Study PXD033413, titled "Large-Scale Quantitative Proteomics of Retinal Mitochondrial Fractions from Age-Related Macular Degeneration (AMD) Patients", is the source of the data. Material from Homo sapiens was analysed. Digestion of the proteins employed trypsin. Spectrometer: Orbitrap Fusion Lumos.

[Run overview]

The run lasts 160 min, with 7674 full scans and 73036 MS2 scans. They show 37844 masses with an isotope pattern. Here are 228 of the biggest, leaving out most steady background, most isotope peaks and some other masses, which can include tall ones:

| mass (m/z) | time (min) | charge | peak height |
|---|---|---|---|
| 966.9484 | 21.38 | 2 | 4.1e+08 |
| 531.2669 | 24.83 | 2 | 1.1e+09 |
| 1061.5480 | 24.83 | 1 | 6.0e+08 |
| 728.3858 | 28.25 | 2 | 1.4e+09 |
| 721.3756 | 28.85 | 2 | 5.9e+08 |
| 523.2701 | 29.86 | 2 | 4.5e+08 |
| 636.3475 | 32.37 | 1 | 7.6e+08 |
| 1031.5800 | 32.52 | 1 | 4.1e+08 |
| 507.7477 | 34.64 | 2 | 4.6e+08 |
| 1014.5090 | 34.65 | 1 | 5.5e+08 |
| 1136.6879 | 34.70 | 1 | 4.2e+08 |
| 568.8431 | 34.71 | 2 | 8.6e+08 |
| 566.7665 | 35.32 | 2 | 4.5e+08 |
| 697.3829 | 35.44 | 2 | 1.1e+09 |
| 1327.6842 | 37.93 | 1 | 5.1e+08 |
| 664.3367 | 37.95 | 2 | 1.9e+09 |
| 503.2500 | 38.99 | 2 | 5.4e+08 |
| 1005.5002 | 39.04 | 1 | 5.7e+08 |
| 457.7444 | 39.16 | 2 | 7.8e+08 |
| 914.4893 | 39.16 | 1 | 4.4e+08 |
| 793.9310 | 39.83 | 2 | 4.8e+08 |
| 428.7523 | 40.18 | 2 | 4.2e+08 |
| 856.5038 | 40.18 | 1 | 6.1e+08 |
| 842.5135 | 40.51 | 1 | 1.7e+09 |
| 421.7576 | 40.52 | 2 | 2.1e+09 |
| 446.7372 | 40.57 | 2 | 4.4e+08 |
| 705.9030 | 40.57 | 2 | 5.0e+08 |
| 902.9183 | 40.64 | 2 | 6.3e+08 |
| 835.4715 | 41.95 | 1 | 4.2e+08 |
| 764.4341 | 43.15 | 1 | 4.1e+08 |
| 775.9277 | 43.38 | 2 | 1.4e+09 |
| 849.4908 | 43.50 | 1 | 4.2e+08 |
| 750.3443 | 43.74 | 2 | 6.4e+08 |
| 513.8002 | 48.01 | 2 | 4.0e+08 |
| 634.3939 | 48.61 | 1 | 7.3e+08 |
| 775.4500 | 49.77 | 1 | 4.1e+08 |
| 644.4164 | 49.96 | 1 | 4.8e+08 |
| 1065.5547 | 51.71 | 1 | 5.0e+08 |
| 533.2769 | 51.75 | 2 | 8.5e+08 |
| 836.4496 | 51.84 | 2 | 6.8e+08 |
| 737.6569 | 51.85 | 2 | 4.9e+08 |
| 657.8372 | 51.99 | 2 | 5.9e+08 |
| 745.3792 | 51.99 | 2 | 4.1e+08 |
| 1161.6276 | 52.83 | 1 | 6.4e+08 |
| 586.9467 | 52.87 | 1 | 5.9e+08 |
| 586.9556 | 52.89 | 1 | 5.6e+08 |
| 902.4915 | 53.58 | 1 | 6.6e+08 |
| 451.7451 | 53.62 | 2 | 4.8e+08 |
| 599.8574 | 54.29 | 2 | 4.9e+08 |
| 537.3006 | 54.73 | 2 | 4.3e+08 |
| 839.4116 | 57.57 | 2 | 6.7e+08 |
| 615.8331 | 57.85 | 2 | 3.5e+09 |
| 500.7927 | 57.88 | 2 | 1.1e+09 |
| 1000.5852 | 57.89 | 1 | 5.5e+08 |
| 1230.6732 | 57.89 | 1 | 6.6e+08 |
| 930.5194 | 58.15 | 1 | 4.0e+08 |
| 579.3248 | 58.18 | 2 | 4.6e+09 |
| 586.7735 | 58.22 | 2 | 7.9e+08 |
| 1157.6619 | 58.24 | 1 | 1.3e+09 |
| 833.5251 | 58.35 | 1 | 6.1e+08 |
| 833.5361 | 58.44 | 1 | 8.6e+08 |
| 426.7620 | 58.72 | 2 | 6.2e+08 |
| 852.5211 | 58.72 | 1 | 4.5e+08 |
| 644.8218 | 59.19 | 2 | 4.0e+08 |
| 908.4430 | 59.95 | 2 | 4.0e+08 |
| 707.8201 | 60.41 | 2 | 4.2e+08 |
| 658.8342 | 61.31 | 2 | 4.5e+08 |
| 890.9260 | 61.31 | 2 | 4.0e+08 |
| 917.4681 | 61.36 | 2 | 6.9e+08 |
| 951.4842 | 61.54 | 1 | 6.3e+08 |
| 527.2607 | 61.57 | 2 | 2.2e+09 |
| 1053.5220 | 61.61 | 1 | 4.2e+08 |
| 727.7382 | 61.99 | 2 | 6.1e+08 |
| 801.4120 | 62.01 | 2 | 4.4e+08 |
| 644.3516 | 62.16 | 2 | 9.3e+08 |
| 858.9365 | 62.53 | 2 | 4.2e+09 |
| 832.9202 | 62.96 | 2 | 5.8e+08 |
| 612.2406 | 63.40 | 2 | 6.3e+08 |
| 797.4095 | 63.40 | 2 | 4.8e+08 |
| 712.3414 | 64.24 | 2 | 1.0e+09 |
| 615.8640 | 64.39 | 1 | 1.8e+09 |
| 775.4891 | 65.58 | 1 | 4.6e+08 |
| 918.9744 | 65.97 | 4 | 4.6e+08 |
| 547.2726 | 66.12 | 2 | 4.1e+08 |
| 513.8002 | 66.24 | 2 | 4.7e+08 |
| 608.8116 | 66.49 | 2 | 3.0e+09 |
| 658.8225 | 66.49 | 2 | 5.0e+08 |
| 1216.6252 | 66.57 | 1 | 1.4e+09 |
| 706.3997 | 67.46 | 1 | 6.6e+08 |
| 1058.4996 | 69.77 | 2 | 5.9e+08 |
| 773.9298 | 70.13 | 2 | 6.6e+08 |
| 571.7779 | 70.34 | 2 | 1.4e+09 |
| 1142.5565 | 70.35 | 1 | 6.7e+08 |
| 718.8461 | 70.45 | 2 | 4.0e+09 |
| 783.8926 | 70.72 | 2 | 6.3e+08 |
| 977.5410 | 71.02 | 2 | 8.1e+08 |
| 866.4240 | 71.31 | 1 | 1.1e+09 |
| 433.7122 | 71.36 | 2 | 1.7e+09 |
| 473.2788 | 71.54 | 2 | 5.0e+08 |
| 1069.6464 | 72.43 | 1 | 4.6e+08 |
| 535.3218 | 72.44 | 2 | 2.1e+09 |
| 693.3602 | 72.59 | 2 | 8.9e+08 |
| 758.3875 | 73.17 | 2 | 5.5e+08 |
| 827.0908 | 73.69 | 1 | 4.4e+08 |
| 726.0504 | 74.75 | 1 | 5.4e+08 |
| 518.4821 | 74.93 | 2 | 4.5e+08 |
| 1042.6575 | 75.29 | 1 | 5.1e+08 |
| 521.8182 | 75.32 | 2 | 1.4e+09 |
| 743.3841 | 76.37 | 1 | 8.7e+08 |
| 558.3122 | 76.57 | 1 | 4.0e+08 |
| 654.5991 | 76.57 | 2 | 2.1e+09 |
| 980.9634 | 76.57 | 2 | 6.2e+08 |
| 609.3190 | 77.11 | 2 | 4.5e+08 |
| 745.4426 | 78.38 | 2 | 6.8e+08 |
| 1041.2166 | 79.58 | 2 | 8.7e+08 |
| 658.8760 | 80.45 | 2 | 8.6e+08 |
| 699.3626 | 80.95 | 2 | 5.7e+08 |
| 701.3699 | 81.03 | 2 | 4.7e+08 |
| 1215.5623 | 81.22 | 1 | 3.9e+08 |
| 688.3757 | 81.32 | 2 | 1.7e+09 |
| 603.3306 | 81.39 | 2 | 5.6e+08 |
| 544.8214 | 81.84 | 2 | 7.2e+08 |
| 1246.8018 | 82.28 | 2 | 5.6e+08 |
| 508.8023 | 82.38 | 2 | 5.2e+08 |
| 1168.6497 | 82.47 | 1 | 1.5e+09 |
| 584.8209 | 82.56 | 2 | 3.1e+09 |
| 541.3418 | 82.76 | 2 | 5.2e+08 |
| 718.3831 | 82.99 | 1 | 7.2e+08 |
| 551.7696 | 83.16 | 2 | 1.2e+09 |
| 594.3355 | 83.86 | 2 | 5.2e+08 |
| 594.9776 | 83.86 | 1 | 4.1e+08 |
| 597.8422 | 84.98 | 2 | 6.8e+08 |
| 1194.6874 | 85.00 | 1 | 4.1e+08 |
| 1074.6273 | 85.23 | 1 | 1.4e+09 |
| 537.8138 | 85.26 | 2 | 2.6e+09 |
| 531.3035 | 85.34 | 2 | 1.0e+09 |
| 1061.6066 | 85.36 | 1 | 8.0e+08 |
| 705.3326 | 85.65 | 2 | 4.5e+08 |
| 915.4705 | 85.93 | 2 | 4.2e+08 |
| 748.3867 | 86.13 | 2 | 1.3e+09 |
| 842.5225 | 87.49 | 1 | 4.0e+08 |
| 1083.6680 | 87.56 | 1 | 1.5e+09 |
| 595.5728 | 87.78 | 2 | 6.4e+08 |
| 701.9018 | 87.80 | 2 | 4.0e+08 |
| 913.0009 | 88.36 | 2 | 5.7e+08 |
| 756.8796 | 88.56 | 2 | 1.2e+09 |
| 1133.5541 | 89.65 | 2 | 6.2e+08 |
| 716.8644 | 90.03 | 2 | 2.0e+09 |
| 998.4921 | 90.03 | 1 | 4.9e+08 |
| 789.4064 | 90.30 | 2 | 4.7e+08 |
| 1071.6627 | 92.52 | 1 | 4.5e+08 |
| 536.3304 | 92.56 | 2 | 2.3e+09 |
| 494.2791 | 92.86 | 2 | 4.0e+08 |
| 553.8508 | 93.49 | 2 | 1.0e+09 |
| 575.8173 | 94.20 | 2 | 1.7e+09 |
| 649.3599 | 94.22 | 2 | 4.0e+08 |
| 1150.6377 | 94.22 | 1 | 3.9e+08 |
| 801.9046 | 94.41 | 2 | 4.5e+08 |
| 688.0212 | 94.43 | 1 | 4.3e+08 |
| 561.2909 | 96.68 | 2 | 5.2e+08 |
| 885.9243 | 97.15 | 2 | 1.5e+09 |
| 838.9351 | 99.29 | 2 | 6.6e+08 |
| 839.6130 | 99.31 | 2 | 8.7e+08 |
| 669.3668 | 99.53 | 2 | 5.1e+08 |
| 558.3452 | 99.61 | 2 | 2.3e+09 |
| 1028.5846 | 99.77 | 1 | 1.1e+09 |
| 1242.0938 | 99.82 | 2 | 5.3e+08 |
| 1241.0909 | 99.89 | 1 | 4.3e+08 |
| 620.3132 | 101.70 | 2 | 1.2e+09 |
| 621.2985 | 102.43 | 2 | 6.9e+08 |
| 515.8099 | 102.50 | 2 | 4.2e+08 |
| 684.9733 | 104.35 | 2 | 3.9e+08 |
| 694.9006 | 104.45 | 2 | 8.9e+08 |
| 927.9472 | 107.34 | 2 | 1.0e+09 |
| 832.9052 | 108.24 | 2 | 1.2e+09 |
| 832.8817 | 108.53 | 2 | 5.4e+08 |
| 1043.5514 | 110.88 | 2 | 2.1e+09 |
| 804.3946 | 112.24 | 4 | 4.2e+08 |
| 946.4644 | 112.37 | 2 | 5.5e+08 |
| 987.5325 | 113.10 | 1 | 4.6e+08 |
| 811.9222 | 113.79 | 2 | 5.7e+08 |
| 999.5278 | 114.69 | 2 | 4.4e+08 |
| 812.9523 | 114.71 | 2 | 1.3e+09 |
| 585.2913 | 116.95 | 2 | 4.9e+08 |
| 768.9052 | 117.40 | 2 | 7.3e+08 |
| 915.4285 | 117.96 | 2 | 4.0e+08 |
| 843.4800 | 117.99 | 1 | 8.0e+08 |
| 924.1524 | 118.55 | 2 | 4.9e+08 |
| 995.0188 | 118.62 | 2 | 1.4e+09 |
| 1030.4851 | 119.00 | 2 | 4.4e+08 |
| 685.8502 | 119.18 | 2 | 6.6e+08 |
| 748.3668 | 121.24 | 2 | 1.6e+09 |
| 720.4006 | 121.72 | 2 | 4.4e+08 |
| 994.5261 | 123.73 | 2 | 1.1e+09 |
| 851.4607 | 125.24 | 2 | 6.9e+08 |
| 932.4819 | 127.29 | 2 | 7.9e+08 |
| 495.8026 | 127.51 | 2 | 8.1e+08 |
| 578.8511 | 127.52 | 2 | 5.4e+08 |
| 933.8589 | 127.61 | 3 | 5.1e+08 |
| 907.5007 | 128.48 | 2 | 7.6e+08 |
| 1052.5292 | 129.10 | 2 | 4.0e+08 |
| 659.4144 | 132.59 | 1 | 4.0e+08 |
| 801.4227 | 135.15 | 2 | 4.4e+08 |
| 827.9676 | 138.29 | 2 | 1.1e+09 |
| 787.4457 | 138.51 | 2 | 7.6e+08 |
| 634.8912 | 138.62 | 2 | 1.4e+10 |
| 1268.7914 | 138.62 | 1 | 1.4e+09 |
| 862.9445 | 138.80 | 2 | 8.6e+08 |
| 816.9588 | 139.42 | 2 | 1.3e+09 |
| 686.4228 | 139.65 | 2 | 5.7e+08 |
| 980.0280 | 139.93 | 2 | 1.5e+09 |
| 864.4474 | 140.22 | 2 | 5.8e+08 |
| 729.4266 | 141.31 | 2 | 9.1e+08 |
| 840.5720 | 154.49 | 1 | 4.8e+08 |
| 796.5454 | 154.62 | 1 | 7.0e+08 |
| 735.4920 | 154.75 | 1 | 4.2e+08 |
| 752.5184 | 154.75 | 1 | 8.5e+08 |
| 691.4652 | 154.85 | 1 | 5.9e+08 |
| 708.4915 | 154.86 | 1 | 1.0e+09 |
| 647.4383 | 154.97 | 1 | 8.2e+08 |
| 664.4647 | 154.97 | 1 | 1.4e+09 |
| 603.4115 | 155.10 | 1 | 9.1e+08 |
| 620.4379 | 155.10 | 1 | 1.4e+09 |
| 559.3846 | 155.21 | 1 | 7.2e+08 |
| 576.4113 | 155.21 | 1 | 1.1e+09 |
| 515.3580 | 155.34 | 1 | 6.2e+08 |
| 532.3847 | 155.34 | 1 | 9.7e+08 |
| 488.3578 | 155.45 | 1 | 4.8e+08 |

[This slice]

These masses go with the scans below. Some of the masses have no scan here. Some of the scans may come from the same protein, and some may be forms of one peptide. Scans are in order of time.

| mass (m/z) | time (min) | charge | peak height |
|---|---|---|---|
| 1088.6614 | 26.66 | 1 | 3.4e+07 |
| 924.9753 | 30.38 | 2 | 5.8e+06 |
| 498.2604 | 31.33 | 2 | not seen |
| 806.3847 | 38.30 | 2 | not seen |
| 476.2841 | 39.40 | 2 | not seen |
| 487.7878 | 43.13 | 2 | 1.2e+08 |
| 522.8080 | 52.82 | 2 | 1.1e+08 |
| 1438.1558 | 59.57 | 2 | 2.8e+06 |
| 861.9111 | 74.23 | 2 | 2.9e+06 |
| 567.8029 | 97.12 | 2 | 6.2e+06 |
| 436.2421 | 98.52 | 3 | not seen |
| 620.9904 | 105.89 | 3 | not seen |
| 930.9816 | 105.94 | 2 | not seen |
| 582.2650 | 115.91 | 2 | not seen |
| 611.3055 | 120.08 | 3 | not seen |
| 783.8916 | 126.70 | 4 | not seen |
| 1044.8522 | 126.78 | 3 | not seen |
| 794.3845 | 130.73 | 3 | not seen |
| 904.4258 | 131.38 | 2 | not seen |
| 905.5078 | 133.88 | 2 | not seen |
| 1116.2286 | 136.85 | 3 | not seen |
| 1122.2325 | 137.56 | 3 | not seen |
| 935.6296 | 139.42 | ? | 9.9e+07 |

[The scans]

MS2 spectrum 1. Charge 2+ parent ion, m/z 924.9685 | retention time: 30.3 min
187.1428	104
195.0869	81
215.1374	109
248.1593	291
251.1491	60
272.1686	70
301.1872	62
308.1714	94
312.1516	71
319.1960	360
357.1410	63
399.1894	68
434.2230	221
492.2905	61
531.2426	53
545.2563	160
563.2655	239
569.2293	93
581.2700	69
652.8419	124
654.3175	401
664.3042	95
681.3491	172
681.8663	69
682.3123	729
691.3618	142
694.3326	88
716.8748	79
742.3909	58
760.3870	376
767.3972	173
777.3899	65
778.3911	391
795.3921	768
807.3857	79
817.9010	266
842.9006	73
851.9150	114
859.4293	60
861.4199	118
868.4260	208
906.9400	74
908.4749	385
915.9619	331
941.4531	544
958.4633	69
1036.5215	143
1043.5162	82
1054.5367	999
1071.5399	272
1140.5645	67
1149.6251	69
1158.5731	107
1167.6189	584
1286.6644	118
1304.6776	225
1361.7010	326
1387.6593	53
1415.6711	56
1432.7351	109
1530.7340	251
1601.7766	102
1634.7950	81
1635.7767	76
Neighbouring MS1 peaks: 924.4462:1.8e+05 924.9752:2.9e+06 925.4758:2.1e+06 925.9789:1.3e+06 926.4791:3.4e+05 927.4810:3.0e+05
Matched peaks: 248.1593 (y2) | 319.1960 (y3) | 434.2230 (y4) | 563.2655 (y5) | 691.3618 (y6) | 778.3911 (y7) | 941.4531 (y8) | 1054.5367 (y9) | 1167.6189 (y10) | 1304.6776 (y11) | 652.8419 (y11++) | 1361.7010 (y12) | 681.3491 (y12++) | 1432.7351 (y13) | 716.8748 (y13++) | 760.3870 (y14++) | 1634.7950 (y15) | 817.9010 (y15++) | 868.4260 (y16++) | 215.1374 (b2) | 545.2563 (b6) | 682.3123 (b7) | 795.3921 (b8) | 908.4749 (b9) | 1071.5399 (b10) | 1158.5731 (b11) | 1286.6644 (b12) | 1530.7340 (b14) | 1601.7766 (b15) | 851.9150 (b16++) | 301.1872 (y3-H2O) | 1036.5215 (y9-H2O) | 312.1516 (b3-H2O) | 399.1894 (b4-H2O) | 664.3042 (b7-H2O) | 777.3899 (b8-H2O) | 1140.5645 (b11-H2O) | 842.9006 (b16-H2O++) | 187.1428 (a2) | 654.3175 (a7) | 767.3972 (a8) | 915.9619 (precursor-H2O++) | 195.0869 (internal GH) | 251.1491 (internal HI) | 308.1714 (internal GHI)
Leading candidate: ITDSAGHILYSKEDATK
Estimated confidence: 0.99
Alternatives: nothing close

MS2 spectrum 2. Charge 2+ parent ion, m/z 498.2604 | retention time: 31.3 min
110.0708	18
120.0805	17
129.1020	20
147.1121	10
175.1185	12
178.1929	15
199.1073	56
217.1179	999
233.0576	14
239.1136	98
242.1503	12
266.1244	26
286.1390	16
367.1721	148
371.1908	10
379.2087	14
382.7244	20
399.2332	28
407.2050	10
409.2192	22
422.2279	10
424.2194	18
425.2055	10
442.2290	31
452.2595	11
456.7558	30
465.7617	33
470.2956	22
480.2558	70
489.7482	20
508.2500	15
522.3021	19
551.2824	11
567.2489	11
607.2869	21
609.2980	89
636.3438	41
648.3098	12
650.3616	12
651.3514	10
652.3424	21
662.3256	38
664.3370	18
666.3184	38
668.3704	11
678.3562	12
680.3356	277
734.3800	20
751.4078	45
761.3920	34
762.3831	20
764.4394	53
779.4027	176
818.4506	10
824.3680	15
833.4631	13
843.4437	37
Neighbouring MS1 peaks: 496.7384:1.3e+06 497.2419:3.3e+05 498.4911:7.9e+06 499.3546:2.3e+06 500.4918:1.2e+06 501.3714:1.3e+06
Matched peaks: 217.1179 (y2) | 239.1136 (b2) | 367.1721 (b3) | 480.2558 (b4) | 609.2980 (b5) | 680.3356 (b6) | 779.4027 (b7) | 199.1073 (y2-H2O) | 662.3256 (b6-H2O) | 761.3920 (b7-H2O) | 762.3831 (b7-NH3) | 452.2595 (a4) | 652.3424 (a6) | 751.4078 (a7) | 489.7482 (precursor-NH3++) | 242.1503 (internal QI) | 266.1244 (internal HQ) | 371.1908 (internal QIE) | 379.2087 (internal HQI) | 442.2290 (internal QIEA) | 508.2500 (internal HQIE) | 110.0708 (Imm-H)
Leading candidate: THQIEAVPT
Estimated confidence: 0.99
Alternatives: nothing close

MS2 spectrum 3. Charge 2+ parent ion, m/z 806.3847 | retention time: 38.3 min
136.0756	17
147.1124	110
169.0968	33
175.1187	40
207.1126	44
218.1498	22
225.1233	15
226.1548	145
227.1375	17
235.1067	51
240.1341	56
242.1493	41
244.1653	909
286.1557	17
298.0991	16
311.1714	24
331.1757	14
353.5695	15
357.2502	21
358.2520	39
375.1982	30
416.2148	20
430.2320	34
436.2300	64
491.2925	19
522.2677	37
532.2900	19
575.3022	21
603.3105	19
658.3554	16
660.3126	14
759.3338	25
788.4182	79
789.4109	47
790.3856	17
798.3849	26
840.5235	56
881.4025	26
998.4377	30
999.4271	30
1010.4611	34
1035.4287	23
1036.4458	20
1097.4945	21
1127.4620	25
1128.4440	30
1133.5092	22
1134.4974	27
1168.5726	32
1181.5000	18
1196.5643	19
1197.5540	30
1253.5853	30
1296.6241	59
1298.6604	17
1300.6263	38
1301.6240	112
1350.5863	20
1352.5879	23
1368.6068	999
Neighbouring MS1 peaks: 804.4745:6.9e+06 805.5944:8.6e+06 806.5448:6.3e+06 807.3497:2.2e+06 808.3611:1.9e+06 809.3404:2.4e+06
Matched peaks: 147.1124 (y1) | 244.1653 (y2) | 416.2148 (y4) | 235.1067 (b2) | 881.4025 (b7) | 1010.4611 (b8) | 1097.4945 (b9) | 1196.5643 (b10) | 1253.5853 (b11) | 1368.6068 (b12) | 226.1548 (y2-H2O) | 227.1375 (y2-NH3) | 1350.5863 (b12-H2O) | 207.1126 (a2) | 532.2900 (internal VFER) | 136.0756 (Imm-Y)
Leading candidate: AYVFERDQ[+0.9840]SVGDPK
Estimated confidence: 0.95
Alternatives: nothing close

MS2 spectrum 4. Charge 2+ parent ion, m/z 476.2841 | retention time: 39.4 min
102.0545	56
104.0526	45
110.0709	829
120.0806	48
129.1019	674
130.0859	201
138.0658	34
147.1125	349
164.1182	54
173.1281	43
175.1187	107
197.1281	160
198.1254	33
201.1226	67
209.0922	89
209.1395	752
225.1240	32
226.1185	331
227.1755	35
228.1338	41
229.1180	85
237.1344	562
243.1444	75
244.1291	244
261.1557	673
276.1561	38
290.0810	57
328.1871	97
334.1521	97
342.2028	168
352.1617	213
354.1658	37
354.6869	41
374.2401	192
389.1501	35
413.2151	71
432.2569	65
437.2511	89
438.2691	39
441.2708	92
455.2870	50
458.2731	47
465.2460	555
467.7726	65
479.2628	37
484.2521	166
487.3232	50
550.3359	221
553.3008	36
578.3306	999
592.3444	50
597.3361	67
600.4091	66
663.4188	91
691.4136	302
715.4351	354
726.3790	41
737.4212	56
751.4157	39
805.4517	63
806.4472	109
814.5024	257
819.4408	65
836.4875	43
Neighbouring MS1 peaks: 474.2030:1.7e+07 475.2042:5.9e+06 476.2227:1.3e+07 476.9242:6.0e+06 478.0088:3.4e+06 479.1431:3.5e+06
Matched peaks: 147.1125 (y1) | 261.1557 (y2) | 374.2401 (y3) | 487.3232 (y4) | 600.4091 (y5) | 715.4351 (y6) | 814.5024 (y7) | 237.1344 (b2) | 352.1617 (b3) | 465.2460 (b4) | 578.3306 (b5) | 691.4136 (b6) | 805.4517 (b7) | 129.1019 (y1-H2O) | 130.0859 (y1-NH3) | 243.1444 (y2-H2O) | 244.1291 (y2-NH3) | 334.1521 (b3-H2O) | 209.1395 (a2) | 437.2511 (a4) | 550.3359 (a5) | 663.4188 (a6) | 467.7726 (precursor-NH3++) | 201.1226 (internal DL-CO) | 227.1755 (internal LL) | 228.1338 (internal IN) | 229.1180 (internal DL) | 328.1871 (internal VDL) | 342.2028 (internal DLL) | 441.2708 (internal VDLL) | 455.2870 (internal DLLI) | 110.0709 (Imm-H)
Leading candidate: HVDLLINK
Estimated confidence: 0.99
Alternatives: nothing close

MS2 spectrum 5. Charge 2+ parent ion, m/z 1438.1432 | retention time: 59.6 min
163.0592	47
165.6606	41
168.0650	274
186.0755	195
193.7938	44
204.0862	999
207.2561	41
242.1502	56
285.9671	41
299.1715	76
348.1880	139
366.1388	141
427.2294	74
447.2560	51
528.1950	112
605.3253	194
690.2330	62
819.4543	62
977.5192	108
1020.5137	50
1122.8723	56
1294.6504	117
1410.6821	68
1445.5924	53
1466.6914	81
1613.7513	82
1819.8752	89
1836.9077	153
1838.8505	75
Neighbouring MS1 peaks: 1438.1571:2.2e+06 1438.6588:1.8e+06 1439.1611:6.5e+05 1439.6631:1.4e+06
Matched peaks: -
Leading candidate: no peptide assigned

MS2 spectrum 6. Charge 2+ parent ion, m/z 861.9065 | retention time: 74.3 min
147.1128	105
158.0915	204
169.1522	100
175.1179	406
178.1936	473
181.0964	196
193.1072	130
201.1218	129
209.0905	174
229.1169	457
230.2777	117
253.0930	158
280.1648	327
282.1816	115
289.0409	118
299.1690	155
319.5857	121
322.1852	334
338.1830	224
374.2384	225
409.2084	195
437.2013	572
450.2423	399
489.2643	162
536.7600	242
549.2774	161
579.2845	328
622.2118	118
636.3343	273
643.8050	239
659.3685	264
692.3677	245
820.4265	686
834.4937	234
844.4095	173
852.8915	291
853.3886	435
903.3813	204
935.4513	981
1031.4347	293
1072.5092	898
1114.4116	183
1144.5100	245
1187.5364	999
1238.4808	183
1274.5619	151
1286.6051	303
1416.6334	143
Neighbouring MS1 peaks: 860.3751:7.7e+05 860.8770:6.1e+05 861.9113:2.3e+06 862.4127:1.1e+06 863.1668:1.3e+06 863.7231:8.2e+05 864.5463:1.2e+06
Matched peaks: 175.1179 (y1) | 322.1852 (y2) | 450.2423 (y3) | 579.2845 (y4) | 692.3677 (y5) | 820.4265 (y6) | 935.4513 (y7) | 1072.5092 (y8) | 536.7600 (y8++) | 1187.5364 (y9) | 1286.6051 (y10) | 643.8050 (y10++) | 209.0905 (b2) | 437.2013 (b4) | 903.3813 (b8) | 1031.4347 (b9) | 1144.5100 (b10) | 158.0915 (y1-NH3) | 181.0964 (a2) | 280.1648 (a3) | 409.2084 (a4) | 852.8915 (precursor-H2O++) | 853.3886 (precursor-NH3++) | 201.1218 (internal VE-CO) | 229.1169 (internal VE) | 253.0930 (internal DH)
Leading candidate: [-17.0265]-QPVEVDHDQLEQFR
Estimated confidence: 0.99
Alternatives: nothing close

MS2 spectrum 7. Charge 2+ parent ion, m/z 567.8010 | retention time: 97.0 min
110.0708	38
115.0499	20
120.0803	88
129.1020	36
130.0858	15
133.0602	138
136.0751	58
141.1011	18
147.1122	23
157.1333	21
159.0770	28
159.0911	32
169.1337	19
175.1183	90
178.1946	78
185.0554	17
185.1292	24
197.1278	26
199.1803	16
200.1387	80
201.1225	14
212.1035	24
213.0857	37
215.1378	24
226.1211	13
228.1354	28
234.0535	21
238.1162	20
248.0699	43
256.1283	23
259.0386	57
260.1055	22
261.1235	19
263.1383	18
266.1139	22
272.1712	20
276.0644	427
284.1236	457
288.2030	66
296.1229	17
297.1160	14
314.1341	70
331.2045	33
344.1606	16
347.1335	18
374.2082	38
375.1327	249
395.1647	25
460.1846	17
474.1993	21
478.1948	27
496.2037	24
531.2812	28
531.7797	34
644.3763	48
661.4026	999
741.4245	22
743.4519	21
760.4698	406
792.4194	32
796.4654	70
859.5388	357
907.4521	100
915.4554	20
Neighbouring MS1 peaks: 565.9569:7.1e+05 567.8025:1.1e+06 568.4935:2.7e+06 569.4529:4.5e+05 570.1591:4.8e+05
Matched peaks: 175.1183 (y1) | 288.2030 (y2) | 661.4026 (y5) | 331.2045 (y5++) | 760.4698 (y6) | 859.5388 (y7) | 276.0644 (b2) | 375.1327 (b3) | 474.1993 (b4) | 644.3763 (y5-NH3) | 248.0699 (a2) | 169.1337 (internal VP-CO) | 197.1278 (internal VP) | 260.1055 (internal C[+57.0215]V) | 261.1235 (internal PY) | 374.2082 (internal PYL) | 136.0751 (Imm-Y)
Leading candidate: DC[+57.0215]VVPYLLR
Estimated confidence: 0.99
Alternatives: nothing close

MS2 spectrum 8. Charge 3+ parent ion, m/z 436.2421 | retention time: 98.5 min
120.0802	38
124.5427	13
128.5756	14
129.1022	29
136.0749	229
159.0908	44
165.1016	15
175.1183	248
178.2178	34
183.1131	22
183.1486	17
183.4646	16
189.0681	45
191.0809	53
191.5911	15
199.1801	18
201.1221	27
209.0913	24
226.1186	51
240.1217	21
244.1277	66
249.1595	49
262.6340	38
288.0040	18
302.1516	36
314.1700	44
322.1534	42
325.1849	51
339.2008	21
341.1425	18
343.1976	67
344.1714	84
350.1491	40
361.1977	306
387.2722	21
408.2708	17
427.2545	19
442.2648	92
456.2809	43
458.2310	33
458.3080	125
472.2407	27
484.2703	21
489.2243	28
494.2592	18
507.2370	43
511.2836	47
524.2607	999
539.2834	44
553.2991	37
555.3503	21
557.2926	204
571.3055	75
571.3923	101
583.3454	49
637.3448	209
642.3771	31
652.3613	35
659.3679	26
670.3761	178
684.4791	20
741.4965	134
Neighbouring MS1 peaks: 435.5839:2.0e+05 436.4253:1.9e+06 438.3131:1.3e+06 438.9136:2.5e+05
Matched peaks: 175.1183 (y1) | 361.1977 (y2) | 524.2607 (y3) | 262.6340 (y3++) | 637.3448 (y4) | 244.1277 (b2) | 343.1976 (b3) | 442.2648 (b4) | 557.2926 (b5) | 670.3761 (b6) | 344.1714 (y2-NH3) | 507.2370 (y3-NH3) | 226.1186 (b2-H2O) | 325.1849 (b3-H2O) | 539.2834 (b5-H2O) | 652.3613 (b6-H2O) | 642.3771 (a6) | 314.1700 (internal VVD) | 322.1534 (internal YW-CO) | 350.1491 (internal YW) | 427.2545 (internal VVDL) | 136.0749 (Imm-Y) | 159.0908 (Imm-W)
Leading candidate: DKVVDLLYWR
Estimated confidence: 0.99
Alternatives: nothing close

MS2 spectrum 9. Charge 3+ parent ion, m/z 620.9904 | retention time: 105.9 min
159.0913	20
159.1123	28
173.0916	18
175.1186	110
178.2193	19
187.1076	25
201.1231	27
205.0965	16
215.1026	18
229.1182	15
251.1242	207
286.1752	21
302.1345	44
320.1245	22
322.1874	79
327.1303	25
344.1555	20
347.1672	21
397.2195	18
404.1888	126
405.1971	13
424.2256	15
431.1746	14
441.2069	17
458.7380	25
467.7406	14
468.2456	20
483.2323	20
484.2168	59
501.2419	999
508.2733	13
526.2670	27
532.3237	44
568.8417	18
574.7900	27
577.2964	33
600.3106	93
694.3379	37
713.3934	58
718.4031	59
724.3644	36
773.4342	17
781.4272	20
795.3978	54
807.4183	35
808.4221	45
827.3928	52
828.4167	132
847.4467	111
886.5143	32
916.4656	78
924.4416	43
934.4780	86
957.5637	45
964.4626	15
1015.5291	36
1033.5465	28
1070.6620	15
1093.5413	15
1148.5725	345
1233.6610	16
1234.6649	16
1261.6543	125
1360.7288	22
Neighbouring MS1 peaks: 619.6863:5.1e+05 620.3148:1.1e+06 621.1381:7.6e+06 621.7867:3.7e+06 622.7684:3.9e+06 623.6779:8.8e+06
Matched peaks: 175.1186 (y1) | 347.1672 (y3) | 404.1888 (y4) | 501.2419 (y5) | 251.1242 (y5++) | 600.3106 (y6) | 713.3934 (y7) | 828.4167 (y8) | 322.1874 (b3) | 532.3237 (b5) | 718.4031 (b6) | 847.4467 (b7) | 424.2256 (b7++) | 934.4780 (b8) | 467.7406 (b8++) | 1033.5465 (b9) | 1148.5725 (b10) | 574.7900 (b10++) | 1261.6543 (b11) | 1360.7288 (b12) | 483.2323 (y5-H2O) | 484.2168 (y5-NH3) | 916.4656 (b8-H2O) | 458.7380 (b8-H2O++) | 1015.5291 (b9-H2O) | 508.2733 (b9-H2O++) | 1233.6610 (a11) | 159.1123 (internal SV-CO) | 187.1076 (internal SV) | 201.1231 (internal DL-CO) | 215.1026 (internal VD) | 229.1182 (internal DL) | 302.1345 (internal SVD) | 327.1303 (internal PGGD) | 431.1746 (internal ESVD) | 526.2670 (internal PLWE) | 159.0913 (Imm-W) | 1234.6649 (a11 isotope)
Leading candidate: ALHPLWESVDLVPGGDR
Estimated confidence: 0.99
Alternatives: nothing close

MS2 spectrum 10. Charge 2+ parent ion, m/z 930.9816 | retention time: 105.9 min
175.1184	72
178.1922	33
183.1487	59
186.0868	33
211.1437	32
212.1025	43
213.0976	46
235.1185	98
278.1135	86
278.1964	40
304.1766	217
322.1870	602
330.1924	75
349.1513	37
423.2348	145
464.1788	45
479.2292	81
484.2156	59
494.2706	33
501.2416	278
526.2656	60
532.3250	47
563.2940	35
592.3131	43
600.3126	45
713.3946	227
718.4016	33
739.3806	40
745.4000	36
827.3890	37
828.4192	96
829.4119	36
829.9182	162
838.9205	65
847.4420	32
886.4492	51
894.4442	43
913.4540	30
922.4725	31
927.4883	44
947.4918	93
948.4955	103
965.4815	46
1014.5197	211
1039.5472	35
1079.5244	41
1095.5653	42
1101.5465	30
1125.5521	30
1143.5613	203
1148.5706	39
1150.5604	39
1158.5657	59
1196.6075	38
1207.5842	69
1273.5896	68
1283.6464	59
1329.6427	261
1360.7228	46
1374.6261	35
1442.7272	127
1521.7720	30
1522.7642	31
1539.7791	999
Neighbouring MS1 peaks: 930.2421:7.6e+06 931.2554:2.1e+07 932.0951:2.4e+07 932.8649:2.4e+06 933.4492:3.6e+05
The same neutral mass as scan 9, in a different charge state and at about the same time. The peaks in common include scan 9's b7, b10, b12, y1, y5, y6, y7 and y8.
Matched peaks: 175.1184 (y1) | 501.2416 (y5) | 600.3126 (y6) | 713.3946 (y7) | 828.4192 (y8) | 927.4883 (y9) | 1014.5197 (y10) | 1143.5613 (y11) | 1329.6427 (y12) | 1442.7272 (y13) | 1539.7791 (y14) | 838.9205 (y15++) | 322.1870 (b3) | 532.3250 (b5) | 718.4016 (b6) | 847.4420 (b7) | 1148.5706 (b10) | 1360.7228 (b12) | 484.2156 (y5-NH3) | 1125.5521 (y11-H2O) | 1521.7720 (y14-H2O) | 1522.7642 (y14-NH3) | 829.9182 (y15-H2O++) | 304.1766 (b3-H2O) | 922.4725 (precursor-NH3++) | 183.1487 (internal PL-CO) | 211.1437 (internal PL) | 212.1025 (internal PGG) | 235.1185 (internal HP) | 526.2656 (internal PLWE)
Leading candidate: ALHPLWESVDLVPGGDR
Estimated confidence: 0.99
Alternatives: nothing close

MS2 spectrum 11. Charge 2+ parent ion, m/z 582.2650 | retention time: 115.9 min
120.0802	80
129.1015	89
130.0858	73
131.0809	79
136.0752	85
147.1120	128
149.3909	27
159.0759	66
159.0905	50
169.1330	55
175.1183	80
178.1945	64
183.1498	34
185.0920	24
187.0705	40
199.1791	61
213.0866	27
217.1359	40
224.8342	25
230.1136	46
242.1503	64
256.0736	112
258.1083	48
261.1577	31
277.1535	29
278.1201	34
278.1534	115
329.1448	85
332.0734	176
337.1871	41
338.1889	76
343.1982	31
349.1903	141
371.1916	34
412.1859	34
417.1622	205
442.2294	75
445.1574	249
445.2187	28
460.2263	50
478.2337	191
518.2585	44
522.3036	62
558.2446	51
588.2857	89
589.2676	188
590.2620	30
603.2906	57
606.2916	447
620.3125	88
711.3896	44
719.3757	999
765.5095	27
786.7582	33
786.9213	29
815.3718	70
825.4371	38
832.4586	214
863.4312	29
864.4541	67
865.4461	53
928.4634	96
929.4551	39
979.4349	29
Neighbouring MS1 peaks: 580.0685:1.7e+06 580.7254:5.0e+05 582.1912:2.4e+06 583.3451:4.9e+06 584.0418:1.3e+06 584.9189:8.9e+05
Matched peaks: 147.1120 (y1) | 278.1534 (y2) | 349.1903 (y3) | 478.2337 (y4) | 606.2916 (y5) | 719.3757 (y6) | 832.4586 (y7) | 332.0734 (b3) | 445.1574 (b4) | 558.2446 (b5) | 129.1015 (y1-H2O) | 130.0858 (y1-NH3) | 460.2263 (y4-H2O) | 588.2857 (y5-H2O) | 589.2676 (y5-NH3) | 417.1622 (a4) | 230.1136 (internal QE-CO) | 242.1503 (internal LQ) | 258.1083 (internal QE) | 329.1448 (internal QEA) | 371.1916 (internal LQE) | 442.2294 (internal LQEA)
Leading candidate: C[+39.9949]GMILQEAMK
Estimated confidence: 0.70
Alternatives: other (confidence 0.30)

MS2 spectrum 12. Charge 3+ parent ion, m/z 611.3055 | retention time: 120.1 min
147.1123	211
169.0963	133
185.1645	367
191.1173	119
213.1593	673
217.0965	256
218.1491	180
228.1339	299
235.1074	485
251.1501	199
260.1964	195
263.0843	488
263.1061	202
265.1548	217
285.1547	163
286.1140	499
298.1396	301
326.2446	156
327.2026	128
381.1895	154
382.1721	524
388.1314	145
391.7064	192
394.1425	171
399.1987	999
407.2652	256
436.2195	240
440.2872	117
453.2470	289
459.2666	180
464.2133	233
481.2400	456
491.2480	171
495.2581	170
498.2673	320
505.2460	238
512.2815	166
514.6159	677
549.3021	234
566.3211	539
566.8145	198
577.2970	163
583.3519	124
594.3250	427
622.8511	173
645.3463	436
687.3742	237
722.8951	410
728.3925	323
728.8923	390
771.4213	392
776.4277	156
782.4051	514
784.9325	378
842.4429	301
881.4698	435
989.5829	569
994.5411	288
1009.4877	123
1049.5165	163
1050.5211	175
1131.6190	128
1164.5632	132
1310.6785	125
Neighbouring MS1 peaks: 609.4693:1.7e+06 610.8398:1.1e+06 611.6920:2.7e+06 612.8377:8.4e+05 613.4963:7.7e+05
Matched peaks: 459.2666 (y4) | 645.3463 (y5) | 782.4051 (y6) | 391.7064 (y6++) | 881.4698 (y7) | 1131.6190 (y9) | 622.8511 (y10++) | 687.3742 (y11++) | 722.8951 (y12++) | 771.4213 (y13++) | 514.6159 (y13+++) | 388.1314 (b3) | 1050.5211 (b9) | 263.0843 (a2) | 285.1547 (internal NAV) | 298.1396 (internal PAE)
Leading candidate: C[+39.9949]FPAELHLVHWNAVR
Estimated confidence: 0.75
Alternatives: other (confidence 0.25)

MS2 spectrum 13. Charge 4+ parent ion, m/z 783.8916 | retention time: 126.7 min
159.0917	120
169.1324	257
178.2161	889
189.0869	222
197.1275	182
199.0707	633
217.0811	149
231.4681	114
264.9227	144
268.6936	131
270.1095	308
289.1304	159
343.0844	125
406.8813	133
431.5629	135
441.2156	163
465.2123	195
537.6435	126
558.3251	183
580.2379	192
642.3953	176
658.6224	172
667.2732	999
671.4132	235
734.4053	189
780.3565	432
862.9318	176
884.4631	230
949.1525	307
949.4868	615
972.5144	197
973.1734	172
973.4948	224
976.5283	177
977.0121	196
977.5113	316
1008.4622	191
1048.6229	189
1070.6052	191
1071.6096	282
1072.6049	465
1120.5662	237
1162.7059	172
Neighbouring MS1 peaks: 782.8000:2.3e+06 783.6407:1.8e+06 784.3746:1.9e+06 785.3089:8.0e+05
Matched peaks: 465.2123 (y4) | 580.2379 (y5) | 667.2732 (y6) | 780.3565 (y7) | 1008.4622 (y9) | 949.1525 (y25+++) | 217.0811 (b2) | 1120.5662 (b20++) | 199.0707 (b2-H2O) | 270.1095 (b3-H2O) | 189.0869 (a2) | 949.4868 (y25+++ isotope)
Leading candidate: DTAPVLEGLKEEEITKEEIDILSDAC[+57.0215]SK
Estimated confidence: 0.90
Alternatives: nothing close

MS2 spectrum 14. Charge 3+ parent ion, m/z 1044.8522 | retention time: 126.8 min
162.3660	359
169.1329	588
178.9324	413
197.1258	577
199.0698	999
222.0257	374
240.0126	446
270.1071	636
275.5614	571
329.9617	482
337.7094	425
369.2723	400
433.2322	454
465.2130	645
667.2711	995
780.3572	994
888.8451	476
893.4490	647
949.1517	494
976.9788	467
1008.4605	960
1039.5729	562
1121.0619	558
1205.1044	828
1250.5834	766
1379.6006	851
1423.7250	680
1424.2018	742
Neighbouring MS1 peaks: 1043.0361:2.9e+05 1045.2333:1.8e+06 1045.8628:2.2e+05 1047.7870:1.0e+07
Same neutral mass as scan 13, at another charge and at about the same time. The peaks in common include scan 13's y4, y6, y7, y9 and y25+++.
Matched peaks: 465.2130 (y4) | 667.2711 (y6) | 780.3572 (y7) | 893.4490 (y8) | 1008.4605 (y9) | 1250.5834 (y11) | 949.1517 (y25+++) | 199.0698 (b2-H2O) | 270.1071 (b3-H2O)
Leading candidate: DTAPVLEGLKEEEITKEEIDILSDAC[+57.0215]SK
Estimated confidence: 0.60
Alternatives: other (confidence 0.40)

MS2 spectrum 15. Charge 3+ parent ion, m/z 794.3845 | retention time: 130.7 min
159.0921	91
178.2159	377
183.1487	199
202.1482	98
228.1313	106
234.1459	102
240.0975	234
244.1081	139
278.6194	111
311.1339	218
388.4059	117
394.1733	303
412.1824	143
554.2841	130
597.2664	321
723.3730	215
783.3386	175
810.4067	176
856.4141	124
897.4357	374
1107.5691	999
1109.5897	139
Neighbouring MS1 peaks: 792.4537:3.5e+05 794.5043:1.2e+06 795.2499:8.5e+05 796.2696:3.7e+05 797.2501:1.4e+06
Matched peaks: 234.1459 (y2) | 723.3730 (y7) | 810.4067 (y8) | 897.4357 (y9) | 1107.5691 (y11) | 554.2841 (y11++) | 240.0975 (b2) | 311.1339 (b3) | 412.1824 (b4) | 597.2664 (b6) | 783.3386 (b7) | 394.1733 (b4-H2O) | 244.1081 (internal GW) | 159.0921 (Imm-W)
Leading candidate: [-17.0265]-QQATQGWINTYPLSSGMSTISK
Estimated confidence: 0.90
Alternatives: nothing close

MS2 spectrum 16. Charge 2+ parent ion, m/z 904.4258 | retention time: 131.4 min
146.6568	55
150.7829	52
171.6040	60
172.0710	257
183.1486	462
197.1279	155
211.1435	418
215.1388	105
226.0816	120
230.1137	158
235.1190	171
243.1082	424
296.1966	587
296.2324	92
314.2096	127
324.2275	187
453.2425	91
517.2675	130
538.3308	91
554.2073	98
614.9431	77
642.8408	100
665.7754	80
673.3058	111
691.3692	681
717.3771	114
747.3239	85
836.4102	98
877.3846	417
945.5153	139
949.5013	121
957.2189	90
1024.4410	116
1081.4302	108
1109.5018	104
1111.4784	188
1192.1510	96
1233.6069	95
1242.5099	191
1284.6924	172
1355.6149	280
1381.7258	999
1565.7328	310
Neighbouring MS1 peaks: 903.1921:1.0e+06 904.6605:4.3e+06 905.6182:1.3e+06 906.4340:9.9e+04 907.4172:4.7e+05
Matched peaks: 877.3846 (y7) | 1024.4410 (y8) | 1111.4784 (y9) | 1242.5099 (y10) | 1355.6149 (y11) | 1565.7328 (y13) | 172.0710 (b2) | 243.1082 (b3) | 453.2425 (b5) | 226.0816 (b3-NH3) | 324.2275 (internal PII) | 673.3058 (internal PHFYQ)
Leading candidate: NGAPIIMSFPHFYQAD
Estimated confidence: 0.90
Alternatives: nothing close

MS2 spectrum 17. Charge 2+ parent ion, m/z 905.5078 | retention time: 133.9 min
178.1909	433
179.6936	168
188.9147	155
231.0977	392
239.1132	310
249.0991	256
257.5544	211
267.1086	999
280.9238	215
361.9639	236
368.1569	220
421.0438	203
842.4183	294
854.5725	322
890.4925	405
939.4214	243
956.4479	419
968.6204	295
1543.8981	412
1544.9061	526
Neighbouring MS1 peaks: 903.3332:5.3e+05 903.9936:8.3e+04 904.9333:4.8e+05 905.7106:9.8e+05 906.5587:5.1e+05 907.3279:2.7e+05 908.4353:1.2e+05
Matched peaks: 854.5725 (y8) | 968.6204 (y9) | 1543.8981 (y14) | 267.1086 (b2) | 368.1569 (b3) | 956.4479 (b8) | 249.0991 (b2-H2O) | 939.4214 (b8-NH3) | 239.1132 (a2) | 231.0977 (internal ET) | 1544.9061 (y14 isotope)
Leading candidate: HETFVDINPLTGIILK
Estimated confidence: 0.90
Alternatives: nothing close

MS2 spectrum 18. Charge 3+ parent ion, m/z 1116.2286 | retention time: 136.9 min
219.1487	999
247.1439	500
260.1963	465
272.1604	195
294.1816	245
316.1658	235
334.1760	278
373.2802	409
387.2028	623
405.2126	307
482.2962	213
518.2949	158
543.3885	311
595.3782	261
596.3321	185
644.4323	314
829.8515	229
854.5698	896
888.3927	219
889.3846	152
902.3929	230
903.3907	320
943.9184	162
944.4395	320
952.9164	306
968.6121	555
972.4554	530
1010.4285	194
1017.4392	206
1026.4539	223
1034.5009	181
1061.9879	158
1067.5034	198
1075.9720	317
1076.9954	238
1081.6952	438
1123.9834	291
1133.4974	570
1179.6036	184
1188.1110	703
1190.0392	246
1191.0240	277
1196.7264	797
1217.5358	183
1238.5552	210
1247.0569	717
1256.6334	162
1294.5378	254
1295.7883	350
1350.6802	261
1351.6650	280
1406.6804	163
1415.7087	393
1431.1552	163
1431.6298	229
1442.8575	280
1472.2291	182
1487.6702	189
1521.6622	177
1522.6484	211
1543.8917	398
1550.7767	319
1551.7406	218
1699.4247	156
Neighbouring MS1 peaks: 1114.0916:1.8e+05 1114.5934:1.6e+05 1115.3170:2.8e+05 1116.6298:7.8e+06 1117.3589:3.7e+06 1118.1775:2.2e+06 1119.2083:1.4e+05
Compared with scan 17, this peptide measures about 1536.66 Da heavier. The peaks in common include scan 17's y8, y9 and y14.
Matched peaks: 260.1963 (y2) | 373.2802 (y3) | 543.3885 (y5) | 644.4323 (y6) | 854.5698 (y8) | 968.6121 (y9) | 1081.6952 (y10) | 1196.7264 (y11) | 1295.7883 (y12) | 1442.8575 (y13) | 1543.8917 (y14) | 1188.1110 (y21++) | 1256.6334 (y22++) | 1350.6802 (y24++) | 1550.7767 (y28++) | 247.1439 (b2) | 334.1760 (b3) | 405.2126 (b4) | 518.2949 (b5) | 972.4554 (b9) | 902.3929 (b16++) | 952.9164 (b17++) | 1026.4539 (b18++) | 1075.9720 (b19++) | 1133.4974 (b20++) | 1190.0392 (b21++) | 1247.0569 (b22++) | 1431.1552 (b26++) | 1179.6036 (y21-NH3++) | 1406.6804 (y25-NH3++) | 316.1658 (b3-H2O) | 387.2028 (b4-H2O) | 943.9184 (b17-H2O++) | 1017.4392 (b18-H2O++) | 1238.5552 (b22-NH3++) | 219.1487 (a2) | 272.1604 (internal SAI) | 482.2962 (internal PLTGI) | 595.3782 (internal PLTGII)
Leading candidate: FVSAIEGMHPNQED[-18.0106]HETFVDINPLTGIILK
Estimated confidence: 0.65
Alternatives: FVSAIEGMHPNQE[-18.0106]DHETFVDINPLTGIILK (confidence 0.10); FVSAIEGMHPNQEDHE[-18.0106]TFVDINPLTGIILK (confidence 0.10)
Localization is not certain.

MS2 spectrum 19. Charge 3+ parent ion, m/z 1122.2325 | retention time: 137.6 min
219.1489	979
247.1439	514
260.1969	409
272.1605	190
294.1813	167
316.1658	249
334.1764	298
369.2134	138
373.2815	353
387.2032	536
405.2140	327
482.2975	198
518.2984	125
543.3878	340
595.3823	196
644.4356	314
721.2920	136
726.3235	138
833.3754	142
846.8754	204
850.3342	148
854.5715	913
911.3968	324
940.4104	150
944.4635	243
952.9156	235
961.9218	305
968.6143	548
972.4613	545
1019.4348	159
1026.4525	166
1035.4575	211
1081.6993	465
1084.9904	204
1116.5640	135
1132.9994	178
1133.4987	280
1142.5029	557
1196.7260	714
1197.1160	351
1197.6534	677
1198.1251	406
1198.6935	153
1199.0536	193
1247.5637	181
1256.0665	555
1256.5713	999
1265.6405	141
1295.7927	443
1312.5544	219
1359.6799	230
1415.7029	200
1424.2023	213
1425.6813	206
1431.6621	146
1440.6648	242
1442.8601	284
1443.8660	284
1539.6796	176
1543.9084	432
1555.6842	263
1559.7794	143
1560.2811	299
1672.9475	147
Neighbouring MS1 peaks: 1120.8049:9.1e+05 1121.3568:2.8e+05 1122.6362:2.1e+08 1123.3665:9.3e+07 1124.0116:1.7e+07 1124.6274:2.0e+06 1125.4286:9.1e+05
Against scan 17, the neutral mass is about 1554.67 Da heavier. Recurring here: that scan's y8, y9 and y14.
Matched peaks: 260.1969 (y2) | 373.2815 (y3) | 543.3878 (y5) | 644.4356 (y6) | 854.5715 (y8) | 968.6143 (y9) | 1081.6993 (y10) | 1196.7260 (y11) | 1295.7927 (y12) | 1442.8601 (y13) | 1543.9084 (y14) | 1672.9475 (y15) | 1197.1160 (y21++) | 1265.6405 (y22++) | 1359.6799 (y24++) | 1424.2023 (y25++) | 1559.7794 (y28++) | 247.1439 (b2) | 334.1764 (b3) | 405.2140 (b4) | 518.2984 (b5) | 972.4613 (b9) | 1440.6648 (b13) | 1555.6842 (b14) | 846.8754 (b15++) | 911.3968 (b16++) | 961.9218 (b17++) | 1035.4575 (b18++) | 1084.9904 (b19++) | 1142.5029 (b20++) | 1199.0536 (b21++) | 1256.0665 (b22++) | 1415.7029 (y25-NH3++) | 316.1658 (b3-H2O) | 387.2032 (b4-H2O) | 952.9156 (b17-H2O++) | 1026.4525 (b18-H2O++) | 1133.4987 (b20-H2O++) | 1247.5637 (b22-NH3++) | 1431.6621 (b26-NH3++) | 219.1489 (a2) | 944.4635 (a9) | 1116.5640 (precursor-NH3+++) | 272.1605 (internal SAI) | 369.2134 (internal PLTG) | 482.2975 (internal PLTGI) | 595.3823 (internal PLTGII) | 721.2920 (internal PNQEDH) | 1256.5713 (b22++ isotope) | 1443.8660 (y13 isotope) | 1560.2811 (y28++ isotope)
Leading candidate: FVSAIEGMHPNQEDHETFVDINPLTGIILK
Estimated confidence: 0.99
Alternatives: nothing close

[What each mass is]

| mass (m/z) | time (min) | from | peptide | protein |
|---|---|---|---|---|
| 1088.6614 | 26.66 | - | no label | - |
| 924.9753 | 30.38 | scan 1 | ITDSAGHILYSKEDATK | TMED10 |
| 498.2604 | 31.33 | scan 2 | THQIEAVPT | SCP2 |
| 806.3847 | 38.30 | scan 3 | AYVFERDQ[+0.9840]SVGDPK | SCARB2 |
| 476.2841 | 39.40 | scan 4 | HVDLLINK | SCP2 |
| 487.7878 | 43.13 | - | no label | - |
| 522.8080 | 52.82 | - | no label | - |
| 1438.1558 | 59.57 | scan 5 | no label | - |
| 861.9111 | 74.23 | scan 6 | [-17.0265]-QPVEVDHDQLEQFR | CA5B |
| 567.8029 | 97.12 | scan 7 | DC[+57.0215]VVPYLLR | PI4KA |
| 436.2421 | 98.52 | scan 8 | DKVVDLLYWR | a variant or close relative of RTN4 |
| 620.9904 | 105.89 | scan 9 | ALHPLWESVDLVPGGDR | CA5B |
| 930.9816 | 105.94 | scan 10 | ALHPLWESVDLVPGGDR | CA5B |
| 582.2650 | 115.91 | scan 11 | C[+39.9949]GMILQEAMK (uncertain) | PI4KA, if the peptide is right |
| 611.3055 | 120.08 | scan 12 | C[+39.9949]FPAELHLVHWNAVR (uncertain) | CA5B, if the peptide is right |
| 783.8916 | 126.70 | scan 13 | DTAPVLEGLKEEEITKEEIDILSDAC[+57.0215]SK | LETM1 |
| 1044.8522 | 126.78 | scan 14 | DTAPVLEGLKEEEITKEEIDILSDAC[+57.0215]SK (uncertain) | LETM1, if the peptide is right |
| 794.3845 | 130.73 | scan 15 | [-17.0265]-QQATQGWINTYPLSSGMSTISK | PI4KA |
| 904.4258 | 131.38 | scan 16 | NGAPIIMSFPHFYQAD | SCARB2 |
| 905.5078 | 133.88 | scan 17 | HETFVDINPLTGIILK | SCARB2 |
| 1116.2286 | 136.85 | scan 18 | FVSAIEGMHPNQED[-18.0106]HETFVDINPLTGIILK (site uncertain) | SCARB2 |
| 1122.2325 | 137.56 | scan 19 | FVSAIEGMHPNQEDHETFVDINPLTGIILK | SCARB2 |
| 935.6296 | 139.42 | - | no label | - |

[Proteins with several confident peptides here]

- Scans 2 and 4: 2 peptides of Sterol carrier protein 2 (SCP2, P22307). These scans cover residues 143-150 and 416-424 of its 547 residues.
- Scans 3, 16, 17, 18 and 19: 4 peptides of Lysosome membrane protein 2 (SCARB2, Q14108). These scans cover residues 116-129, 331-346 and 349-378 of its 478 residues.
- Scans 6, 9 and 10: 2 peptides of Carbonic anhydrase 5B, mitochondrial (CA5B, Q9Y2D0). These scans cover residues 47-63 and 250-263 of its 317 residues. Scan 12 may belong here too.
- Scans 7 and 15: 2 peptides of Phosphatidylinositol 4-kinase alpha (PI4KA, P42356). These scans cover residues 94-102 and 1446-1467 of its 2102 residues. Scan 11 may belong here too.